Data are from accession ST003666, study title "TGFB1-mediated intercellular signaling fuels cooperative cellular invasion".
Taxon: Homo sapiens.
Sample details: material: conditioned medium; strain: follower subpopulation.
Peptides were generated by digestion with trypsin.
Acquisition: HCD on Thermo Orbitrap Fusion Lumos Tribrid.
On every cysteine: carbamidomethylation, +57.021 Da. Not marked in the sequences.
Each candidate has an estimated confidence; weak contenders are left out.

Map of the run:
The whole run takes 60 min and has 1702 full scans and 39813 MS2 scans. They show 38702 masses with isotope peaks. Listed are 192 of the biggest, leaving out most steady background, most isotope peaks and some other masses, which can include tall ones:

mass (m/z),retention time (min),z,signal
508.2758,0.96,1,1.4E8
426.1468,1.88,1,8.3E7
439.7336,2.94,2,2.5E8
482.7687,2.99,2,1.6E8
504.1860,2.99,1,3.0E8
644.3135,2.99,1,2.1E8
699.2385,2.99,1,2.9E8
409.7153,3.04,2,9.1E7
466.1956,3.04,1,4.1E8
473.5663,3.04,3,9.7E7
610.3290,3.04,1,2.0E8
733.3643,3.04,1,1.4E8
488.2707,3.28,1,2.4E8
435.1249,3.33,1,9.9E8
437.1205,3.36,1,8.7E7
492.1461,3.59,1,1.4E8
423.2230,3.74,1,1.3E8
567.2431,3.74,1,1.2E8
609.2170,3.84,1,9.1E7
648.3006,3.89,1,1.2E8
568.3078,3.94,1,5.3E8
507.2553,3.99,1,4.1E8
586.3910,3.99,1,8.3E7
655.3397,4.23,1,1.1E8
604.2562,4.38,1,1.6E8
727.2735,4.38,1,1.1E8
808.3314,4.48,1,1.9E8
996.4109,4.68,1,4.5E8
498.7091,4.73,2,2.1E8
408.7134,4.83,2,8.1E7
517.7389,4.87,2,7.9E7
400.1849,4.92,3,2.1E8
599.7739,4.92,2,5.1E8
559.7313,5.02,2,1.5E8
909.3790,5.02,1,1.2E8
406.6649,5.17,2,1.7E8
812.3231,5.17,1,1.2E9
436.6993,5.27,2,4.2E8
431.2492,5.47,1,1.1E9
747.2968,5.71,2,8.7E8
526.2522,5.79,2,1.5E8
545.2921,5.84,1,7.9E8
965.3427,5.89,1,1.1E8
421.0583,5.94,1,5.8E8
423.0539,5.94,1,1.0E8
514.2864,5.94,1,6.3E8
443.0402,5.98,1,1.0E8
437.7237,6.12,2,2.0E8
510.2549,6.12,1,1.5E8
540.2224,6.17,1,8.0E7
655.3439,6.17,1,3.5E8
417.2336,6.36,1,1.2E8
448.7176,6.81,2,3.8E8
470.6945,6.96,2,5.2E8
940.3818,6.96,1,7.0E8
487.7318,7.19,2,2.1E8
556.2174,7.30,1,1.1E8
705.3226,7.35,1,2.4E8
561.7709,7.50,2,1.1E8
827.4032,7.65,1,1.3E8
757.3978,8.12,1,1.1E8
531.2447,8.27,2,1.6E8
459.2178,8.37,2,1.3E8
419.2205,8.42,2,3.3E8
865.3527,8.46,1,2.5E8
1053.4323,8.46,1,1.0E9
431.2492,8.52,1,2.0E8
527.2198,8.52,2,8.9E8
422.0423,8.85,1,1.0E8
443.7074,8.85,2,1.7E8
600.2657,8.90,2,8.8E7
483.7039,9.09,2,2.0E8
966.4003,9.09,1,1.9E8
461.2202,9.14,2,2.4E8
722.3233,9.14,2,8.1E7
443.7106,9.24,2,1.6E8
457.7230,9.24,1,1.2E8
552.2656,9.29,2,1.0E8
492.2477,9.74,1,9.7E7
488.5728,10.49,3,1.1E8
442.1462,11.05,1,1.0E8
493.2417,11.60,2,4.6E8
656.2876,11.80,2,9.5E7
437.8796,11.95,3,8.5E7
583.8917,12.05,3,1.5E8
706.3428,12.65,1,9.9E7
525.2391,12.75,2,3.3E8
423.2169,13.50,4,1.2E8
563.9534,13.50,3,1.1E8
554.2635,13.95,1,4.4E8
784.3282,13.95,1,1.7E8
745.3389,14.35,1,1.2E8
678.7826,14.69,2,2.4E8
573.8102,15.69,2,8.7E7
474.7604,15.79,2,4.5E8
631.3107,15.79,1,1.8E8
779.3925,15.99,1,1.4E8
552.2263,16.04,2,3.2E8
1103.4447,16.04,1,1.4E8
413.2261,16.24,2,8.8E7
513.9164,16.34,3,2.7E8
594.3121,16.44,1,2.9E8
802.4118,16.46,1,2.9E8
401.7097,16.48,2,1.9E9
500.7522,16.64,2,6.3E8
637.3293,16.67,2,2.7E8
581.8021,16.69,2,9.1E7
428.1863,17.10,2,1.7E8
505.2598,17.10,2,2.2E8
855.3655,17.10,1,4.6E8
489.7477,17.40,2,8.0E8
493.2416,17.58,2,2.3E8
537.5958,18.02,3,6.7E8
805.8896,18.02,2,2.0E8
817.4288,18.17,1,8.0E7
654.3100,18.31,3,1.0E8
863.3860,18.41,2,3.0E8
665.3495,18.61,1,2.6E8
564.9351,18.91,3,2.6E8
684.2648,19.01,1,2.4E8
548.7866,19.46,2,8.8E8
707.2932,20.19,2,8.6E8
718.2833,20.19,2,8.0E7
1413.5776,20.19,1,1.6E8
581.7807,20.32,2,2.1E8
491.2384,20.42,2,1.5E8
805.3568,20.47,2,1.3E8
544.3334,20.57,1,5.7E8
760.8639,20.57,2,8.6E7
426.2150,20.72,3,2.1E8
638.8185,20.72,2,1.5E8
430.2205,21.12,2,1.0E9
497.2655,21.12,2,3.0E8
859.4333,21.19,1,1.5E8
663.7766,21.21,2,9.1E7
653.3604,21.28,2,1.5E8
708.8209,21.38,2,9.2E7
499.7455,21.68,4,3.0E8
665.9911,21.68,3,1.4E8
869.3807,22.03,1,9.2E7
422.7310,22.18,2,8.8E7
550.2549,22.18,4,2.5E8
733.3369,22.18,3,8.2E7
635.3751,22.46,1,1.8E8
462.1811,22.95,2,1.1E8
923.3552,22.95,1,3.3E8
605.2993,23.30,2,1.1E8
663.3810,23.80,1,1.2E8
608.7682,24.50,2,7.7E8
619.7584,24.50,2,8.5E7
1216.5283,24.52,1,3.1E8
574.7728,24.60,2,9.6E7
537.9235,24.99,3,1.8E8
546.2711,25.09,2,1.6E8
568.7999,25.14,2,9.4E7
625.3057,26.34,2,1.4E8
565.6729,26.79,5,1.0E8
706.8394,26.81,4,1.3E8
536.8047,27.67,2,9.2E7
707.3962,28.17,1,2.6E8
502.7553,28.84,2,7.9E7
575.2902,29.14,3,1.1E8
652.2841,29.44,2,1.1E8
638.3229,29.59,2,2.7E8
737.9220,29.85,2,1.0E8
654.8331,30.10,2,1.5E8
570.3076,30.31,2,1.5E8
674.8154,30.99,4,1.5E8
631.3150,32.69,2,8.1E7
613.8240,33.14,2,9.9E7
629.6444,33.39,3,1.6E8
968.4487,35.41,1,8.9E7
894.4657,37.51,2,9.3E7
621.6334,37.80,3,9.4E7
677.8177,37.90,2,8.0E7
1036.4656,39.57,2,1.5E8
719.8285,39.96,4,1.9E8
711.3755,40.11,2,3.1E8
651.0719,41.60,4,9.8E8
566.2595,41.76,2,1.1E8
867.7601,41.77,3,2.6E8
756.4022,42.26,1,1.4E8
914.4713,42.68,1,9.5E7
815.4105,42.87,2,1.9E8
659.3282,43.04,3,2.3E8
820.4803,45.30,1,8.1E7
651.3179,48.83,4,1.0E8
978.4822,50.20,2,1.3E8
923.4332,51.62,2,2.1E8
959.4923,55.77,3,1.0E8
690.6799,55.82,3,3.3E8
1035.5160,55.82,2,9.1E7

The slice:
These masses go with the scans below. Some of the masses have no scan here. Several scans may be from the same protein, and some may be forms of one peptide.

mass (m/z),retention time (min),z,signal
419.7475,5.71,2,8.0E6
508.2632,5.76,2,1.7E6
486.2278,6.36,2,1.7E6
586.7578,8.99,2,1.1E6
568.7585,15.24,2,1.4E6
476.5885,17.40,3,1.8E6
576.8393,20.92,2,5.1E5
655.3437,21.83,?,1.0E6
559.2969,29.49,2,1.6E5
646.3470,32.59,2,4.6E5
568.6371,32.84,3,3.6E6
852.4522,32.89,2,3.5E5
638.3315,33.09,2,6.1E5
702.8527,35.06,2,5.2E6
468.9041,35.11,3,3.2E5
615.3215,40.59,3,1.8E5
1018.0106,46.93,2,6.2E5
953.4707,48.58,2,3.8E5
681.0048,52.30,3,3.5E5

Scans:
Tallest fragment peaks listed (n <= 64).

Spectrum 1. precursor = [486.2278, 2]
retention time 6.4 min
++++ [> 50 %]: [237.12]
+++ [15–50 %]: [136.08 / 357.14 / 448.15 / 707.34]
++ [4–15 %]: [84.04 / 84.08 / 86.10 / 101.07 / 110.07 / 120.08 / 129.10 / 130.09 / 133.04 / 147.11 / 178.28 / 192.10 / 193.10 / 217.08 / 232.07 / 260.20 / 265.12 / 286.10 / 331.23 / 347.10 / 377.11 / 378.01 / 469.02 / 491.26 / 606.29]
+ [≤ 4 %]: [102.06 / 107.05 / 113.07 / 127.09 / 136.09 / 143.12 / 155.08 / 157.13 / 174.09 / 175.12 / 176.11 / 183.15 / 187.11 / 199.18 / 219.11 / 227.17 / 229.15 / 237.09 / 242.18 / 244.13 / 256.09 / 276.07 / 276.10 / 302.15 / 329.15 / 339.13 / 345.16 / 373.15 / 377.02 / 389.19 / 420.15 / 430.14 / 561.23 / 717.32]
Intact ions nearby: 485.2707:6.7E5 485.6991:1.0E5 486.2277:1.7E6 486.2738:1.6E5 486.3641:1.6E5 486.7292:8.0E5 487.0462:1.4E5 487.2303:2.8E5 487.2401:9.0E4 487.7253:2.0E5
Marked peaks:
y1: 147.11
y2: 260.20
y3: 331.23
y4: 491.26
y5: 606.29
y6: 707.34
b2: 265.12
y1-H2O: 129.10
y1-NH3: 130.09
y2-H2O: 242.18
a2: 237.12
int(TD): 217.08
int(CA): 232.07
int(DC): 276.07
int(CAI): 345.16
int(DCA): 347.10
int(TDC): 377.11
int(TDCA): 448.15
imm K-NH3: 84.08
imm L/I: 86.10
imm C(cam): 133.04
imm Y: 136.08
Assignment: TYTDCAIK (99%)

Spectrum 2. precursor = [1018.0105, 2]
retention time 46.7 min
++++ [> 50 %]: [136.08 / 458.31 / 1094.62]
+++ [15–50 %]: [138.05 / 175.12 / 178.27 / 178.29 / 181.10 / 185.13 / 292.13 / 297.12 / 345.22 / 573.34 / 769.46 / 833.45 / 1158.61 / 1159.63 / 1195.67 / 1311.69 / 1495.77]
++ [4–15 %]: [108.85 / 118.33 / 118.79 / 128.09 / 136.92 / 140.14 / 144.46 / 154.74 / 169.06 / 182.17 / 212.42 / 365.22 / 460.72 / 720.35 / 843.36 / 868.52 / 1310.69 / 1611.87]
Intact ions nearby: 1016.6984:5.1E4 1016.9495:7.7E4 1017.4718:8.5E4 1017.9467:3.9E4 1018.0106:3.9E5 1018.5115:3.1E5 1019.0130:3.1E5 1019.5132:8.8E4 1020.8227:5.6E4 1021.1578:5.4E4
Marked peaks:
y1: 175.12
y3: 345.22
y4: 458.31
y5: 573.34
y7: 833.45
y10: 1158.61
b2: 185.13
y8-CH4SO: 868.52
y10-CH4SO: 1094.62
y11-CH4SO: 1195.67
y12-CH4SO: 1310.69
y14-CH4SO: 1495.77
imm Y: 136.08
y12-CH4SO iso1: 1311.69
Assignment: LAYQGQDTPEVLM(ox)DIGLR (90%)

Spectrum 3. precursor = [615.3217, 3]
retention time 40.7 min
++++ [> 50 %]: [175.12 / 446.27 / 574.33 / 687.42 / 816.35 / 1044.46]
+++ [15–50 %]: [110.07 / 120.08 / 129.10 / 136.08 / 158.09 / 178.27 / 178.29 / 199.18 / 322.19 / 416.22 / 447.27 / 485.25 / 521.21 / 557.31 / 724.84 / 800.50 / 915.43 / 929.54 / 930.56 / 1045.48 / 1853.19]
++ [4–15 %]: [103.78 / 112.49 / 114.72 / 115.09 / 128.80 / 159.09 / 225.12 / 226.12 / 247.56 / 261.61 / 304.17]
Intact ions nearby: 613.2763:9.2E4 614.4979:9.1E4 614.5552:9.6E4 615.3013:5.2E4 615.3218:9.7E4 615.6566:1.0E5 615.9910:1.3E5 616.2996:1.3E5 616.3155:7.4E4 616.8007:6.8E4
Marked peaks:
y1: 175.12
y4: 446.27
y5: 574.33
y6: 687.42
y7: 800.50
y8: 929.54
b3: 322.19
b4: 485.25
b7: 816.35
b8: 915.43
b9: 1044.46
y1-NH3: 158.09
y5-NH3: 557.31
imm H: 110.07
imm Y: 136.08
Assignment: ALHYSDEVEIIQGLTR (99%)

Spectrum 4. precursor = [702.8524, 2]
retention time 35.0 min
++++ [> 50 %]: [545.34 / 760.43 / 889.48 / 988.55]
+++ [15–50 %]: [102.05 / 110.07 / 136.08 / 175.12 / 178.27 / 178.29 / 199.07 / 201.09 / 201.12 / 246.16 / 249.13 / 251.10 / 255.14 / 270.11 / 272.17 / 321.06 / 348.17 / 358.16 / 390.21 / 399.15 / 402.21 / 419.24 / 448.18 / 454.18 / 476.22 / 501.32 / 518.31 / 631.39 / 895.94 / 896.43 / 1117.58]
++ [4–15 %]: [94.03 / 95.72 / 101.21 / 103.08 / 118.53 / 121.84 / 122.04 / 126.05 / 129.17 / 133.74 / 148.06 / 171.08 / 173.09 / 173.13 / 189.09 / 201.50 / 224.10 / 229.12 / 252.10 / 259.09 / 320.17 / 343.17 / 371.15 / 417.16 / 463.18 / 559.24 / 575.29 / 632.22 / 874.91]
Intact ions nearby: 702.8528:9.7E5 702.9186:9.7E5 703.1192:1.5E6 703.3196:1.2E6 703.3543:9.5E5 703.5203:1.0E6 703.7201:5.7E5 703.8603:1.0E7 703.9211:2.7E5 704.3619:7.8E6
Marked peaks:
y1: 175.12
y2: 272.17
y3: 419.24
y4: 518.31
y5: 631.39
y6: 760.43
y7: 889.48
y8: 988.55
y9: 1117.58
b4: 417.16
y2-NH3: 255.14
y3-NH3: 402.21
b2-H2O: 199.07
b3-H2O: 270.11
b4-H2O: 399.15
a1: 102.05
a2: 189.09
int(AE-CO): 173.09
int(AE): 201.09
int(EV-CO): 201.12
int(EV): 229.12
int(EE): 259.09
int(EVE): 358.16
Assignment: ESAEVEEIVFPR (99%)

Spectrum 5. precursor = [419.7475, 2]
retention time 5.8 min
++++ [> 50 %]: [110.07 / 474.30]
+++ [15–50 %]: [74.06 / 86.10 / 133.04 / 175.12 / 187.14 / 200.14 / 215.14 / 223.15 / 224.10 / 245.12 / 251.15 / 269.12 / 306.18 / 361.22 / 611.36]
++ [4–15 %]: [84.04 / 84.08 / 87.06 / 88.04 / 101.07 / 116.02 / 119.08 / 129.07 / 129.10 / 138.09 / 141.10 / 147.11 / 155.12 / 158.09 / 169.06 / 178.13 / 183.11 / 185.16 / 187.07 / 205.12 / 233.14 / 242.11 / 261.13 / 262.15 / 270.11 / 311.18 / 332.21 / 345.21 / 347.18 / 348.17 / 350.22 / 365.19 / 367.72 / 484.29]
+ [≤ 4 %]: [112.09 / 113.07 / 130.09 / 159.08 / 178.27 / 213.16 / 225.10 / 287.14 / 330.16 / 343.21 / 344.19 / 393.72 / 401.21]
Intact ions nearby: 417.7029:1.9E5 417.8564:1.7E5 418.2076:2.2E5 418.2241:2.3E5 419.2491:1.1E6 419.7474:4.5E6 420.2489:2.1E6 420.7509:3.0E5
Marked peaks:
y1: 175.12
y2: 262.15
y3: 361.22
y4: 474.30
y5: 611.36
y5 2+: 306.18
b3: 365.19
y1-NH3: 158.09
y2-NH3: 245.12
y3-H2O: 343.21
y3-NH3: 344.19
b3-H2O: 347.18
b3-NH3: 348.17
a1: 87.06
a2: 200.14
int(LV-CO): 185.16
int(LV): 213.16
int(LH-CO): 223.15
int(LH): 251.15
int(HLV): 350.22
imm L/I: 86.10
imm H: 110.07
imm R-NH3: 112.09
Assignment: NLHLVSR (99%)

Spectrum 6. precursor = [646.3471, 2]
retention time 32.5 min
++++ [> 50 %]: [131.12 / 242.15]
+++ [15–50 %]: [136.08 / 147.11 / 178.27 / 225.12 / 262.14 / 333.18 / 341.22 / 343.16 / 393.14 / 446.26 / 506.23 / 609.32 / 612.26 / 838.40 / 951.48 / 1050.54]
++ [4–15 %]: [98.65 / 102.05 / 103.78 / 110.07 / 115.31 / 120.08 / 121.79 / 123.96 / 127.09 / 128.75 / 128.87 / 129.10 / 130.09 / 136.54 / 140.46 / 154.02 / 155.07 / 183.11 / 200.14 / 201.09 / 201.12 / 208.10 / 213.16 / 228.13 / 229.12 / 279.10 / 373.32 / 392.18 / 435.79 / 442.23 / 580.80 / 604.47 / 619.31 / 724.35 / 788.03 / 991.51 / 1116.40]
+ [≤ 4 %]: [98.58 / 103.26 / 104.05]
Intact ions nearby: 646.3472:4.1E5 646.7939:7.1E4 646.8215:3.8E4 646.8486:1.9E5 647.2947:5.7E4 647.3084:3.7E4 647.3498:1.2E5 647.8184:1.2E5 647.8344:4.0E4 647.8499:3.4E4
Marked peaks:
y1: 147.11
y2: 262.14
y3: 333.18
y4: 446.26
y5: 609.32
y6: 724.35
y7: 838.40
y8: 951.48
y9: 1050.54
b2: 242.15
b3: 341.22
y1-H2O: 129.10
y1-NH3: 130.09
y10-H2O 2+: 580.80
b2-NH3: 225.12
int(QV-CO): 200.14
int(VL): 213.16
int(QV): 228.13
int(DY): 279.10
int(LND): 343.16
int(DYL): 392.18
int(NDY): 393.14
int(VLND): 442.23
int(LNDY): 506.23
imm Y: 136.08
Assignment: LQVLNDYLADK (99%)

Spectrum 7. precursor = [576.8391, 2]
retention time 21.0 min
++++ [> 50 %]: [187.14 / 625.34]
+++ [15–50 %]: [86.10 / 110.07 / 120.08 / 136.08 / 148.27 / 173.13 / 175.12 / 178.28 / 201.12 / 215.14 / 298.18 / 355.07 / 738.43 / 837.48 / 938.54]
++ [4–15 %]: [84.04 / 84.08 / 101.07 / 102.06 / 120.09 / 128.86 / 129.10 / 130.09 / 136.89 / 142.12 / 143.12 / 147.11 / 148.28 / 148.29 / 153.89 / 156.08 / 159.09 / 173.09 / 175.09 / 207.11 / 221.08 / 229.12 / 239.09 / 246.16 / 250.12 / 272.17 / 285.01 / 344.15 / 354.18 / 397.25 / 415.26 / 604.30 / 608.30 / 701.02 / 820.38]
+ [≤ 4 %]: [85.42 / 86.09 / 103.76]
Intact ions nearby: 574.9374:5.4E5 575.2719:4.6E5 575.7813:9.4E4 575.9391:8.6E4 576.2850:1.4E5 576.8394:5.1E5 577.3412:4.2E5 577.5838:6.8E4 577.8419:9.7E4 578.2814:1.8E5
Marked peaks:
y1: 175.12
y2: 272.17
y5: 625.34
y6: 738.43
y8: 938.54
b2: 215.14
b4: 415.26
b3-H2O: 298.18
b4-H2O: 397.25
a2: 187.14
int(TV-CO): 173.13
int(TV): 201.12
int(PQQ): 354.18
imm Q-NH3: 84.04
imm L/I: 86.10
imm Q: 101.07
Assignment: TITVLPQQPR (99%)

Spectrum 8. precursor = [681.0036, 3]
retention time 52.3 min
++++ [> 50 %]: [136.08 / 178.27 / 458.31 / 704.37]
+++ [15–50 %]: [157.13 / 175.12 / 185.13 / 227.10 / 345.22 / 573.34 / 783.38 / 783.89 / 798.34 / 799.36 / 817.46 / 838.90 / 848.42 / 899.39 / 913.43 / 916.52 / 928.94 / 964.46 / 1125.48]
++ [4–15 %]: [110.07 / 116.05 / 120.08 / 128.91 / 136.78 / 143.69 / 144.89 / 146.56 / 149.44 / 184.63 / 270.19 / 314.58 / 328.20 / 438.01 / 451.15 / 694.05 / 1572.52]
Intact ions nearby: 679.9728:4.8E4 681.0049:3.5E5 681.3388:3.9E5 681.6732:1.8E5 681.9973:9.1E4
Relative to scan 2, the neutral mass is about 5.98 Da heavier. Recurring here: that scan's b2, y1, y3, y4 and y5.
Marked peaks:
y1: 175.12
y3: 345.22
y4: 458.31
y5: 573.34
y6: 704.37
y7: 817.46
y8: 916.52
y14 2+: 783.38
y16 2+: 928.94
y17 2+: 964.46
b2: 185.13
b7: 798.34
b8: 899.39
b10: 1125.48
y2-H2O: 270.19
y3-NH3: 328.20
y15-NH3 2+: 838.90
a2: 157.13
int(PE): 227.10
int(QGQD(na)): 451.15
imm Y: 136.08
Assignment: LAYQGQDTPEVLMDIGLR with a sodium ion in place of a proton (+21.982 Da) (unlocalised) (90%)

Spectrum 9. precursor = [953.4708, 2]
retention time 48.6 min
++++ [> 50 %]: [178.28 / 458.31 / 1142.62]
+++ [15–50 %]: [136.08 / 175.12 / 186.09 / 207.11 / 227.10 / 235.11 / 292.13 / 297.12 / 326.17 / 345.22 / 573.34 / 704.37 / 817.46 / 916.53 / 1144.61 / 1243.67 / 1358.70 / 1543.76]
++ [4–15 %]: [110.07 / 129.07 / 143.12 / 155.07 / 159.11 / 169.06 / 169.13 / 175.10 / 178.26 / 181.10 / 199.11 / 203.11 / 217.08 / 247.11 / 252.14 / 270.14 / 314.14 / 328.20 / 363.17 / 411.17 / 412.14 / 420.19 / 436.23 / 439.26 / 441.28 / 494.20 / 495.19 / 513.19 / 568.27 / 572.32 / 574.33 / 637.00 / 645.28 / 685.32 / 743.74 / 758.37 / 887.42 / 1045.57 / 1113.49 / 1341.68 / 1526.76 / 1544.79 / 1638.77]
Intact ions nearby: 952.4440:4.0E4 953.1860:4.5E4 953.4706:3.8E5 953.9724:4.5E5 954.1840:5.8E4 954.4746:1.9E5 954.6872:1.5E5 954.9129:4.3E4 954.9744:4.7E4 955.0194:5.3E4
Compared with scan 2, the neutral mass is about 129.08 Da lighter. The peaks in common include that scan's y1, y3, y4 and y5. Shifted by that mass: scan 2's y7 to 704.37 (y6 here).
Marked peaks:
y1: 175.12
y3: 345.22
y4: 458.31
y5: 573.34
y6: 704.37
y7: 817.46
y8: 916.53
y9: 1045.57
y10: 1142.62
y11: 1243.67
y12: 1358.70
y14: 1543.76
b2: 235.11
b3: 363.17
b4: 420.19
y3-NH3: 328.20
y4-NH3: 441.28
y12-NH3: 1341.68
y14-NH3: 1526.76
a2: 207.11
int(TP-H2O): 181.10
int(QG): 186.09
int(TP): 199.11
int(DT): 217.08
int(PE): 227.10
int(YQ): 292.13
int(QGQ): 314.14
int(PEV): 326.17
int(PEVL): 439.26
int(PEVLMD): 685.32
imm Y: 136.08
Assignment: AYQGQDTPEVLMDIGLR (99%)

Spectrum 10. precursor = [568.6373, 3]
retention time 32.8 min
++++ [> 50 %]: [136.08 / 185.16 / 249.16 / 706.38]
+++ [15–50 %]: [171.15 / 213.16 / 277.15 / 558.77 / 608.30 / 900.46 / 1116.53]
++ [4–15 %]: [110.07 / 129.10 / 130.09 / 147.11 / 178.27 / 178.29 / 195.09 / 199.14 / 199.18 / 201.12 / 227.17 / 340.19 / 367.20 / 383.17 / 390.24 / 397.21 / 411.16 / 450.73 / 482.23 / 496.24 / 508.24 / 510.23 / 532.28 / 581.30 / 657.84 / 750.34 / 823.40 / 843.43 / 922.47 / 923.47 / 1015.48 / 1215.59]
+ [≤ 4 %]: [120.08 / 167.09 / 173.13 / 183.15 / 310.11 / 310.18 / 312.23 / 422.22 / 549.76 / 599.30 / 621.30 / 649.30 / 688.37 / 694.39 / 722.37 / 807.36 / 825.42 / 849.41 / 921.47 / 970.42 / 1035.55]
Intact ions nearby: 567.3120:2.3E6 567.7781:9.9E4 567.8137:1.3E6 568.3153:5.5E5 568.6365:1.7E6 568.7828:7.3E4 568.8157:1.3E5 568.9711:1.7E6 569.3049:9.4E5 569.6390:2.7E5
Marked peaks:
y1: 147.11
y2: 310.18
y3: 367.20
y4: 496.24
y6: 706.38
y7: 843.43
y7 2+: 422.22
y8: 900.46
y8 2+: 450.73
y9: 1015.48
y9 2+: 508.24
y10: 1116.53
y10 2+: 558.77
y11: 1215.59
y11 2+: 608.30
y12 2+: 657.84
b2: 277.15
b3: 390.24
y1-H2O: 129.10
y1-NH3: 130.09
y6-H2O: 688.37
y7-H2O: 825.42
y10-H2O 2+: 549.76
y11-H2O 2+: 599.30
a2: 249.16
int(GH-CO): 167.09
int(VV-CO): 171.15
int(VT-CO): 173.13
int(IV-CO): 185.16
int(GH): 195.09
int(VV): 199.14
int(LI-CO): 199.18
int(VT): 201.12
int(IV): 213.16
int(LI): 227.17
int(DGH): 310.11
int(IVV): 312.23
int(PLE): 340.19
int(PLEG): 397.21
int(TDGH): 411.16
imm H: 110.07
imm Y: 136.08
Assignment: YLIVVTDGHPLEGYK (99%)

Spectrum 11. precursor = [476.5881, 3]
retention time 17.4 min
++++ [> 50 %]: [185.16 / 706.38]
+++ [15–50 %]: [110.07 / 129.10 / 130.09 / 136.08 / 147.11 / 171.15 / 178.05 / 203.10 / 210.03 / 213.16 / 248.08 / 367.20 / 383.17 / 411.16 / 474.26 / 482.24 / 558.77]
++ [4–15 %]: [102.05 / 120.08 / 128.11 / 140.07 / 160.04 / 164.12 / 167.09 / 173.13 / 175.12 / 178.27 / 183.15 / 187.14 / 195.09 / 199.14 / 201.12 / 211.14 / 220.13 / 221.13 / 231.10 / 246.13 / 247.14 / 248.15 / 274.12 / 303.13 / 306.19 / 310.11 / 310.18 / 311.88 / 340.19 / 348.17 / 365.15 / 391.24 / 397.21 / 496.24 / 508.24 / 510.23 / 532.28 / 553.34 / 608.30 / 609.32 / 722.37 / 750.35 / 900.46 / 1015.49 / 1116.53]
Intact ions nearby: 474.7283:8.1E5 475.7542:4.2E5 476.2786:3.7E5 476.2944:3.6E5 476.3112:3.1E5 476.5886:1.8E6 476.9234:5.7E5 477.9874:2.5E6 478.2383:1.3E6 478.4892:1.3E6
Relative to scan 10, this peptide measures about 276.15 Da lighter. The peaks in common include that scan's y4, y6, y8, y9, y9 2+, y10, y10 2+ and y11 2+.
Marked peaks:
y1: 147.11
y2: 310.18
y3: 367.20
y4: 496.24
y5: 609.32
y6: 706.38
y8: 900.46
y9: 1015.49
y9 2+: 508.24
y10: 1116.53
y10 2+: 558.77
y11 2+: 608.30
b2: 213.16
y1-H2O: 129.10
y1-NH3: 130.09
a2: 185.16
int(GH-CO): 167.09
int(VV-CO): 171.15
int(VT-CO): 173.13
int(PL-CO): 183.15
int(GH): 195.09
int(VV): 199.14
int(VT): 201.12
int(PL): 211.14
int(DGH): 310.11
int(PLE): 340.19
int(PLEG): 397.21
int(TDGH): 411.16
imm E: 102.05
imm H: 110.07
imm Y: 136.08
Assignment: IVVTDGHPLEGYK (99%)

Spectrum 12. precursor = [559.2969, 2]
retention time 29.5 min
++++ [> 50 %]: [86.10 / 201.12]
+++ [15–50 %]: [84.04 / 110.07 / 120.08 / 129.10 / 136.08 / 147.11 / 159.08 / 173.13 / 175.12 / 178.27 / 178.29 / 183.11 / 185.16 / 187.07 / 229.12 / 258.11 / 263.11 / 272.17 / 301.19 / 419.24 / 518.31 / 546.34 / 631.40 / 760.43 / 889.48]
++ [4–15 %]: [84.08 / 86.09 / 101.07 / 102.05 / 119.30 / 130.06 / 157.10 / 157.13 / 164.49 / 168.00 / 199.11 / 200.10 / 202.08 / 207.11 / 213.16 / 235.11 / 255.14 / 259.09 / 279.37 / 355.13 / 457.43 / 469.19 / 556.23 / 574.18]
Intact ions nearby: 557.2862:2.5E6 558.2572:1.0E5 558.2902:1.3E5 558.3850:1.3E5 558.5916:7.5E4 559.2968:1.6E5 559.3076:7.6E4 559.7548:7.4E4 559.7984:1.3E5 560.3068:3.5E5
Relative to scan 4, the neutral mass is about 287.11 Da lighter. Shared peaks include that scan's y1, y2, y3, y4, y5 and y7.
Marked peaks:
y1: 175.12
y2: 272.17
y3: 419.24
y4: 518.31
y5: 631.40
y7: 889.48
b2: 229.12
y2-NH3: 255.14
b4-H2O: 469.19
a1: 102.05
a2: 201.12
int(IV-CO): 185.16
int(IV): 213.16
int(EE): 259.09
imm E-H2O: 84.04
imm L/I: 86.10
imm F: 120.08
Assignment: EVEEIVFPR (99%)

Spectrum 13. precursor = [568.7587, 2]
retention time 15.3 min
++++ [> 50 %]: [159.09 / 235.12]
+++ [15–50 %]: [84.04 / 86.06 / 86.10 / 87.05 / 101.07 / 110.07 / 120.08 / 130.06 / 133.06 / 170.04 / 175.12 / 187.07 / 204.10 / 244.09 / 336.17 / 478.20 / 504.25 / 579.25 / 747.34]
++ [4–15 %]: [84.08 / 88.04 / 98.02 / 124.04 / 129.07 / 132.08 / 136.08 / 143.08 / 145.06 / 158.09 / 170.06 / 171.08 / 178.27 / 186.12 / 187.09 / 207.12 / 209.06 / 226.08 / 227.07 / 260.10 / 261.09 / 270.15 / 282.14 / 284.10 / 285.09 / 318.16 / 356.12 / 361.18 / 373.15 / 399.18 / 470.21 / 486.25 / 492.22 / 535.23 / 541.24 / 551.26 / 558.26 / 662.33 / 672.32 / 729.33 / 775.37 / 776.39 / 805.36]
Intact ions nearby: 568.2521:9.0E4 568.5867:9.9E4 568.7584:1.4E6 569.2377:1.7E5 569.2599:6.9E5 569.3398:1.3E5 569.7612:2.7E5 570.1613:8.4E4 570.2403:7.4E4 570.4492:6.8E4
Marked peaks:
y2: 204.10
y5: 558.26
b2: 244.09
b4: 478.20
b5: 579.25
b7: 747.34
y2-NH3: 187.07
y3-NH3: 373.15
y5-NH3: 541.24
b2-H2O: 226.08
b2-NH3: 227.07
b7-H2O: 729.33
a1: 88.04
int(TPA): 270.15
int(PHT-H2O): 318.16
int(PHT): 336.17
int(PHTPA): 504.25
imm Q-NH3: 84.04
imm N: 87.05
imm Q: 101.07
imm H: 110.07
imm W: 159.09
Assignment: DQPHTPAWNA (99%)

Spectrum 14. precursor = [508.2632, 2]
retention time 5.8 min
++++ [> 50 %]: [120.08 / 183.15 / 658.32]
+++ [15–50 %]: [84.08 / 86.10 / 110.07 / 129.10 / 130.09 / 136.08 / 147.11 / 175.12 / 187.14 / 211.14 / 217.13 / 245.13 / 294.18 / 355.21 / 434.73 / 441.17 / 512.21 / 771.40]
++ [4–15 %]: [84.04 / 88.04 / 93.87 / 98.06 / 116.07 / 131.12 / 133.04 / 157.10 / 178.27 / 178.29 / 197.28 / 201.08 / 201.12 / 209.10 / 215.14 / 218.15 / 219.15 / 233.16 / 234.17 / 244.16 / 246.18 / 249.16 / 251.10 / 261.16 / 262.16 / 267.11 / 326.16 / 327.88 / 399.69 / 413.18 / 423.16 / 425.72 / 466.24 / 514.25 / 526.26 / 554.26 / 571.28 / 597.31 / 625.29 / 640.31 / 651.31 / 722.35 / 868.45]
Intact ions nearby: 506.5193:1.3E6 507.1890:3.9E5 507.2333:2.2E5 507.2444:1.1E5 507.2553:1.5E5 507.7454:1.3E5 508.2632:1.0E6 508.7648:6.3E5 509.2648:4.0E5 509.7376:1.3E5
Marked peaks:
y1: 147.11
y2: 218.15
y3: 355.21
y5: 571.28
y6: 658.32
y7: 771.40
y8: 868.45
y8 2+: 434.73
b2: 245.13
b7 2+: 399.69
y1-H2O: 129.10
y1-NH3: 130.09
y2-NH3: 201.12
y4-H2O: 466.24
y5-NH3: 554.26
y6-H2O: 640.31
y8-H2O 2+: 425.72
a2: 217.13
int(PL-CO): 183.15
int(HA): 209.10
int(PL): 211.14
int(EH): 267.11
int(SSEH): 441.17
int(PLSSE): 514.25
int(PLSSEH): 651.31
imm E-H2O: 84.04
imm K-NH3: 84.08
imm L/I: 86.10
imm H: 110.07
imm F: 120.08
Assignment: FPLSSEHAK (99%)

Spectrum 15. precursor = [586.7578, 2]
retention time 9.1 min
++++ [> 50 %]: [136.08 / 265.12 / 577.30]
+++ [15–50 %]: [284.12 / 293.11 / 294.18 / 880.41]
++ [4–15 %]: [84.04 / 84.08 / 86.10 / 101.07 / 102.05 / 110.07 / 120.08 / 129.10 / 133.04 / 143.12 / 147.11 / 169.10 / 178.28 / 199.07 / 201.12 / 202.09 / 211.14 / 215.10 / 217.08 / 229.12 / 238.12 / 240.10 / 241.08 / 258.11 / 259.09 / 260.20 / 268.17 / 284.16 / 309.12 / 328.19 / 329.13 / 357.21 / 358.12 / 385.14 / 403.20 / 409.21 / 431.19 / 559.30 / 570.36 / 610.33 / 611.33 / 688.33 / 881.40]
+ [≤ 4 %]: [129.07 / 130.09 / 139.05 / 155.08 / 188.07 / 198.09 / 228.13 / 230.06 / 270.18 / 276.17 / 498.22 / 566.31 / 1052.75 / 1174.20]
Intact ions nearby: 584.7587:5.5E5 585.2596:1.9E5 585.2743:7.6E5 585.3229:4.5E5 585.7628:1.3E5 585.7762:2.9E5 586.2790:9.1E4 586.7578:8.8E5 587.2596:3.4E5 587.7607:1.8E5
Marked peaks:
y1: 147.11
y2: 294.18
y3: 409.21
y5: 577.30
y8: 880.41
b2: 293.11
y1-H2O: 129.10
y1-NH3: 130.09
y2-H2O: 276.17
y6-H2O: 688.33
a2: 265.12
int(PA): 169.10
int(ES-H2O): 199.07
int(ES): 217.08
int(PAD): 284.12
int(PADF): 431.19
imm E-H2O: 84.04
imm K-NH3: 84.08
imm E: 102.05
imm F: 120.08
imm Y: 136.08
Assignment: YESSEPADFK (99%)

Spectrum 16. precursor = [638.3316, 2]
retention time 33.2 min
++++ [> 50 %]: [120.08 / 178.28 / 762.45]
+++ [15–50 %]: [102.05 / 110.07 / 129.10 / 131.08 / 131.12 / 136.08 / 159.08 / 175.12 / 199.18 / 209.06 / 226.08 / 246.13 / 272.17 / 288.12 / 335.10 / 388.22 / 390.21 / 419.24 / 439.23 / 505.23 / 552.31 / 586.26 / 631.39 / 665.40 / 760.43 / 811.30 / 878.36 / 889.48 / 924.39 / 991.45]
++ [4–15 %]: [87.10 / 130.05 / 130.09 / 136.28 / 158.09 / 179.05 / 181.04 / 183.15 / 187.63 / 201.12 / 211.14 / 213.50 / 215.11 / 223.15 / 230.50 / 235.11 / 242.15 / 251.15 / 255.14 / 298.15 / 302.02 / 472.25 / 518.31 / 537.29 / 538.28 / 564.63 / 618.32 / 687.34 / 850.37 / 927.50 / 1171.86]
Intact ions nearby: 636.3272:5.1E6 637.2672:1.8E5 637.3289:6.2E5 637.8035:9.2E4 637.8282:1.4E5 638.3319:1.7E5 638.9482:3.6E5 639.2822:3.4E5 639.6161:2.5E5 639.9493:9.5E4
Compared with scan 4, this peptide measures about 129.04 Da lighter. Shared peaks include scan 4's y1, y2, y3, y4, y5, y6 and y7. Shifted by that mass: scan 4's b4 to 288.12 (b3 here).
Marked peaks:
y1: 175.12
y2: 272.17
y3: 419.24
y4: 518.31
y5: 631.39
y6: 760.43
y7: 889.48
b2: 159.08
b3: 288.12
y1-NH3: 158.09
y2-NH3: 255.14
a2: 131.08
imm E: 102.05
imm F: 120.08
Assignment: SAEVEEIVFPR (99%)

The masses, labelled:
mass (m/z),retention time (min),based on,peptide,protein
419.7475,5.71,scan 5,NLHLVSR,AXL
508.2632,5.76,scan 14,FPLSSEHAK,CDH2
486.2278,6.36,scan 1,TYTDCAIK,COL6A1
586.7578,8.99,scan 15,YESSEPADFK,CDH2
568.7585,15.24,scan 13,DQPHTPAWNA,CDH2
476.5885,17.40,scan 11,IVVTDGHPLEGYK,COL6A1
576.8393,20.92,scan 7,TITVLPQQPR,AXL
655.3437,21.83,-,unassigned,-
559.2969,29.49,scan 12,EVEEIVFPR,CDH2
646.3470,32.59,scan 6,LQVLNDYLADK,EEF1B2
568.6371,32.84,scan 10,YLIVVTDGHPLEGYK,COL6A1
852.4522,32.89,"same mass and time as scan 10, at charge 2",YLIVVTDGHPLEGYK,COL6A1
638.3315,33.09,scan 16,SAEVEEIVFPR,CDH2
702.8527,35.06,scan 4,ESAEVEEIVFPR,CDH2
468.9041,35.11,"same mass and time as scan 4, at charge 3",ESAEVEEIVFPR,CDH2
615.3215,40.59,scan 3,ALHYSDEVEIIQGLTR,COL6A1
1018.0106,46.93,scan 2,LAYQGQDTPEVLM(ox)DIGLR,AXL
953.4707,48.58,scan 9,AYQGQDTPEVLMDIGLR,AXL
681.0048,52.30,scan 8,LAYQGQDTPEVLMDIGLR with a sodium ion in place of a proton (+21.982 Da) (unlocalised),AXL

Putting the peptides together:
- Scans 1, 3, 10 and 11: 4 peptides of Collagen alpha-1(VI) chain (COL6A1, P12109). These scans cover residues 90-105, 127-134 and 152-166 of its 1028 residues.
- Scans 2, 5, 7, 8 and 9: 4 peptides of Tyrosine-protein kinase receptor UFO (AXL, P30530). These scans cover residues 220-236 and 369-386 of its 894 residues.
- Scans 4, 12, 13, 14, 15 and 16: 6 peptides of Cadherin-2 (CDH2, P19022). These scans cover residues 71-80, 93-101, 134-145 and 409-418 of its 906 residues.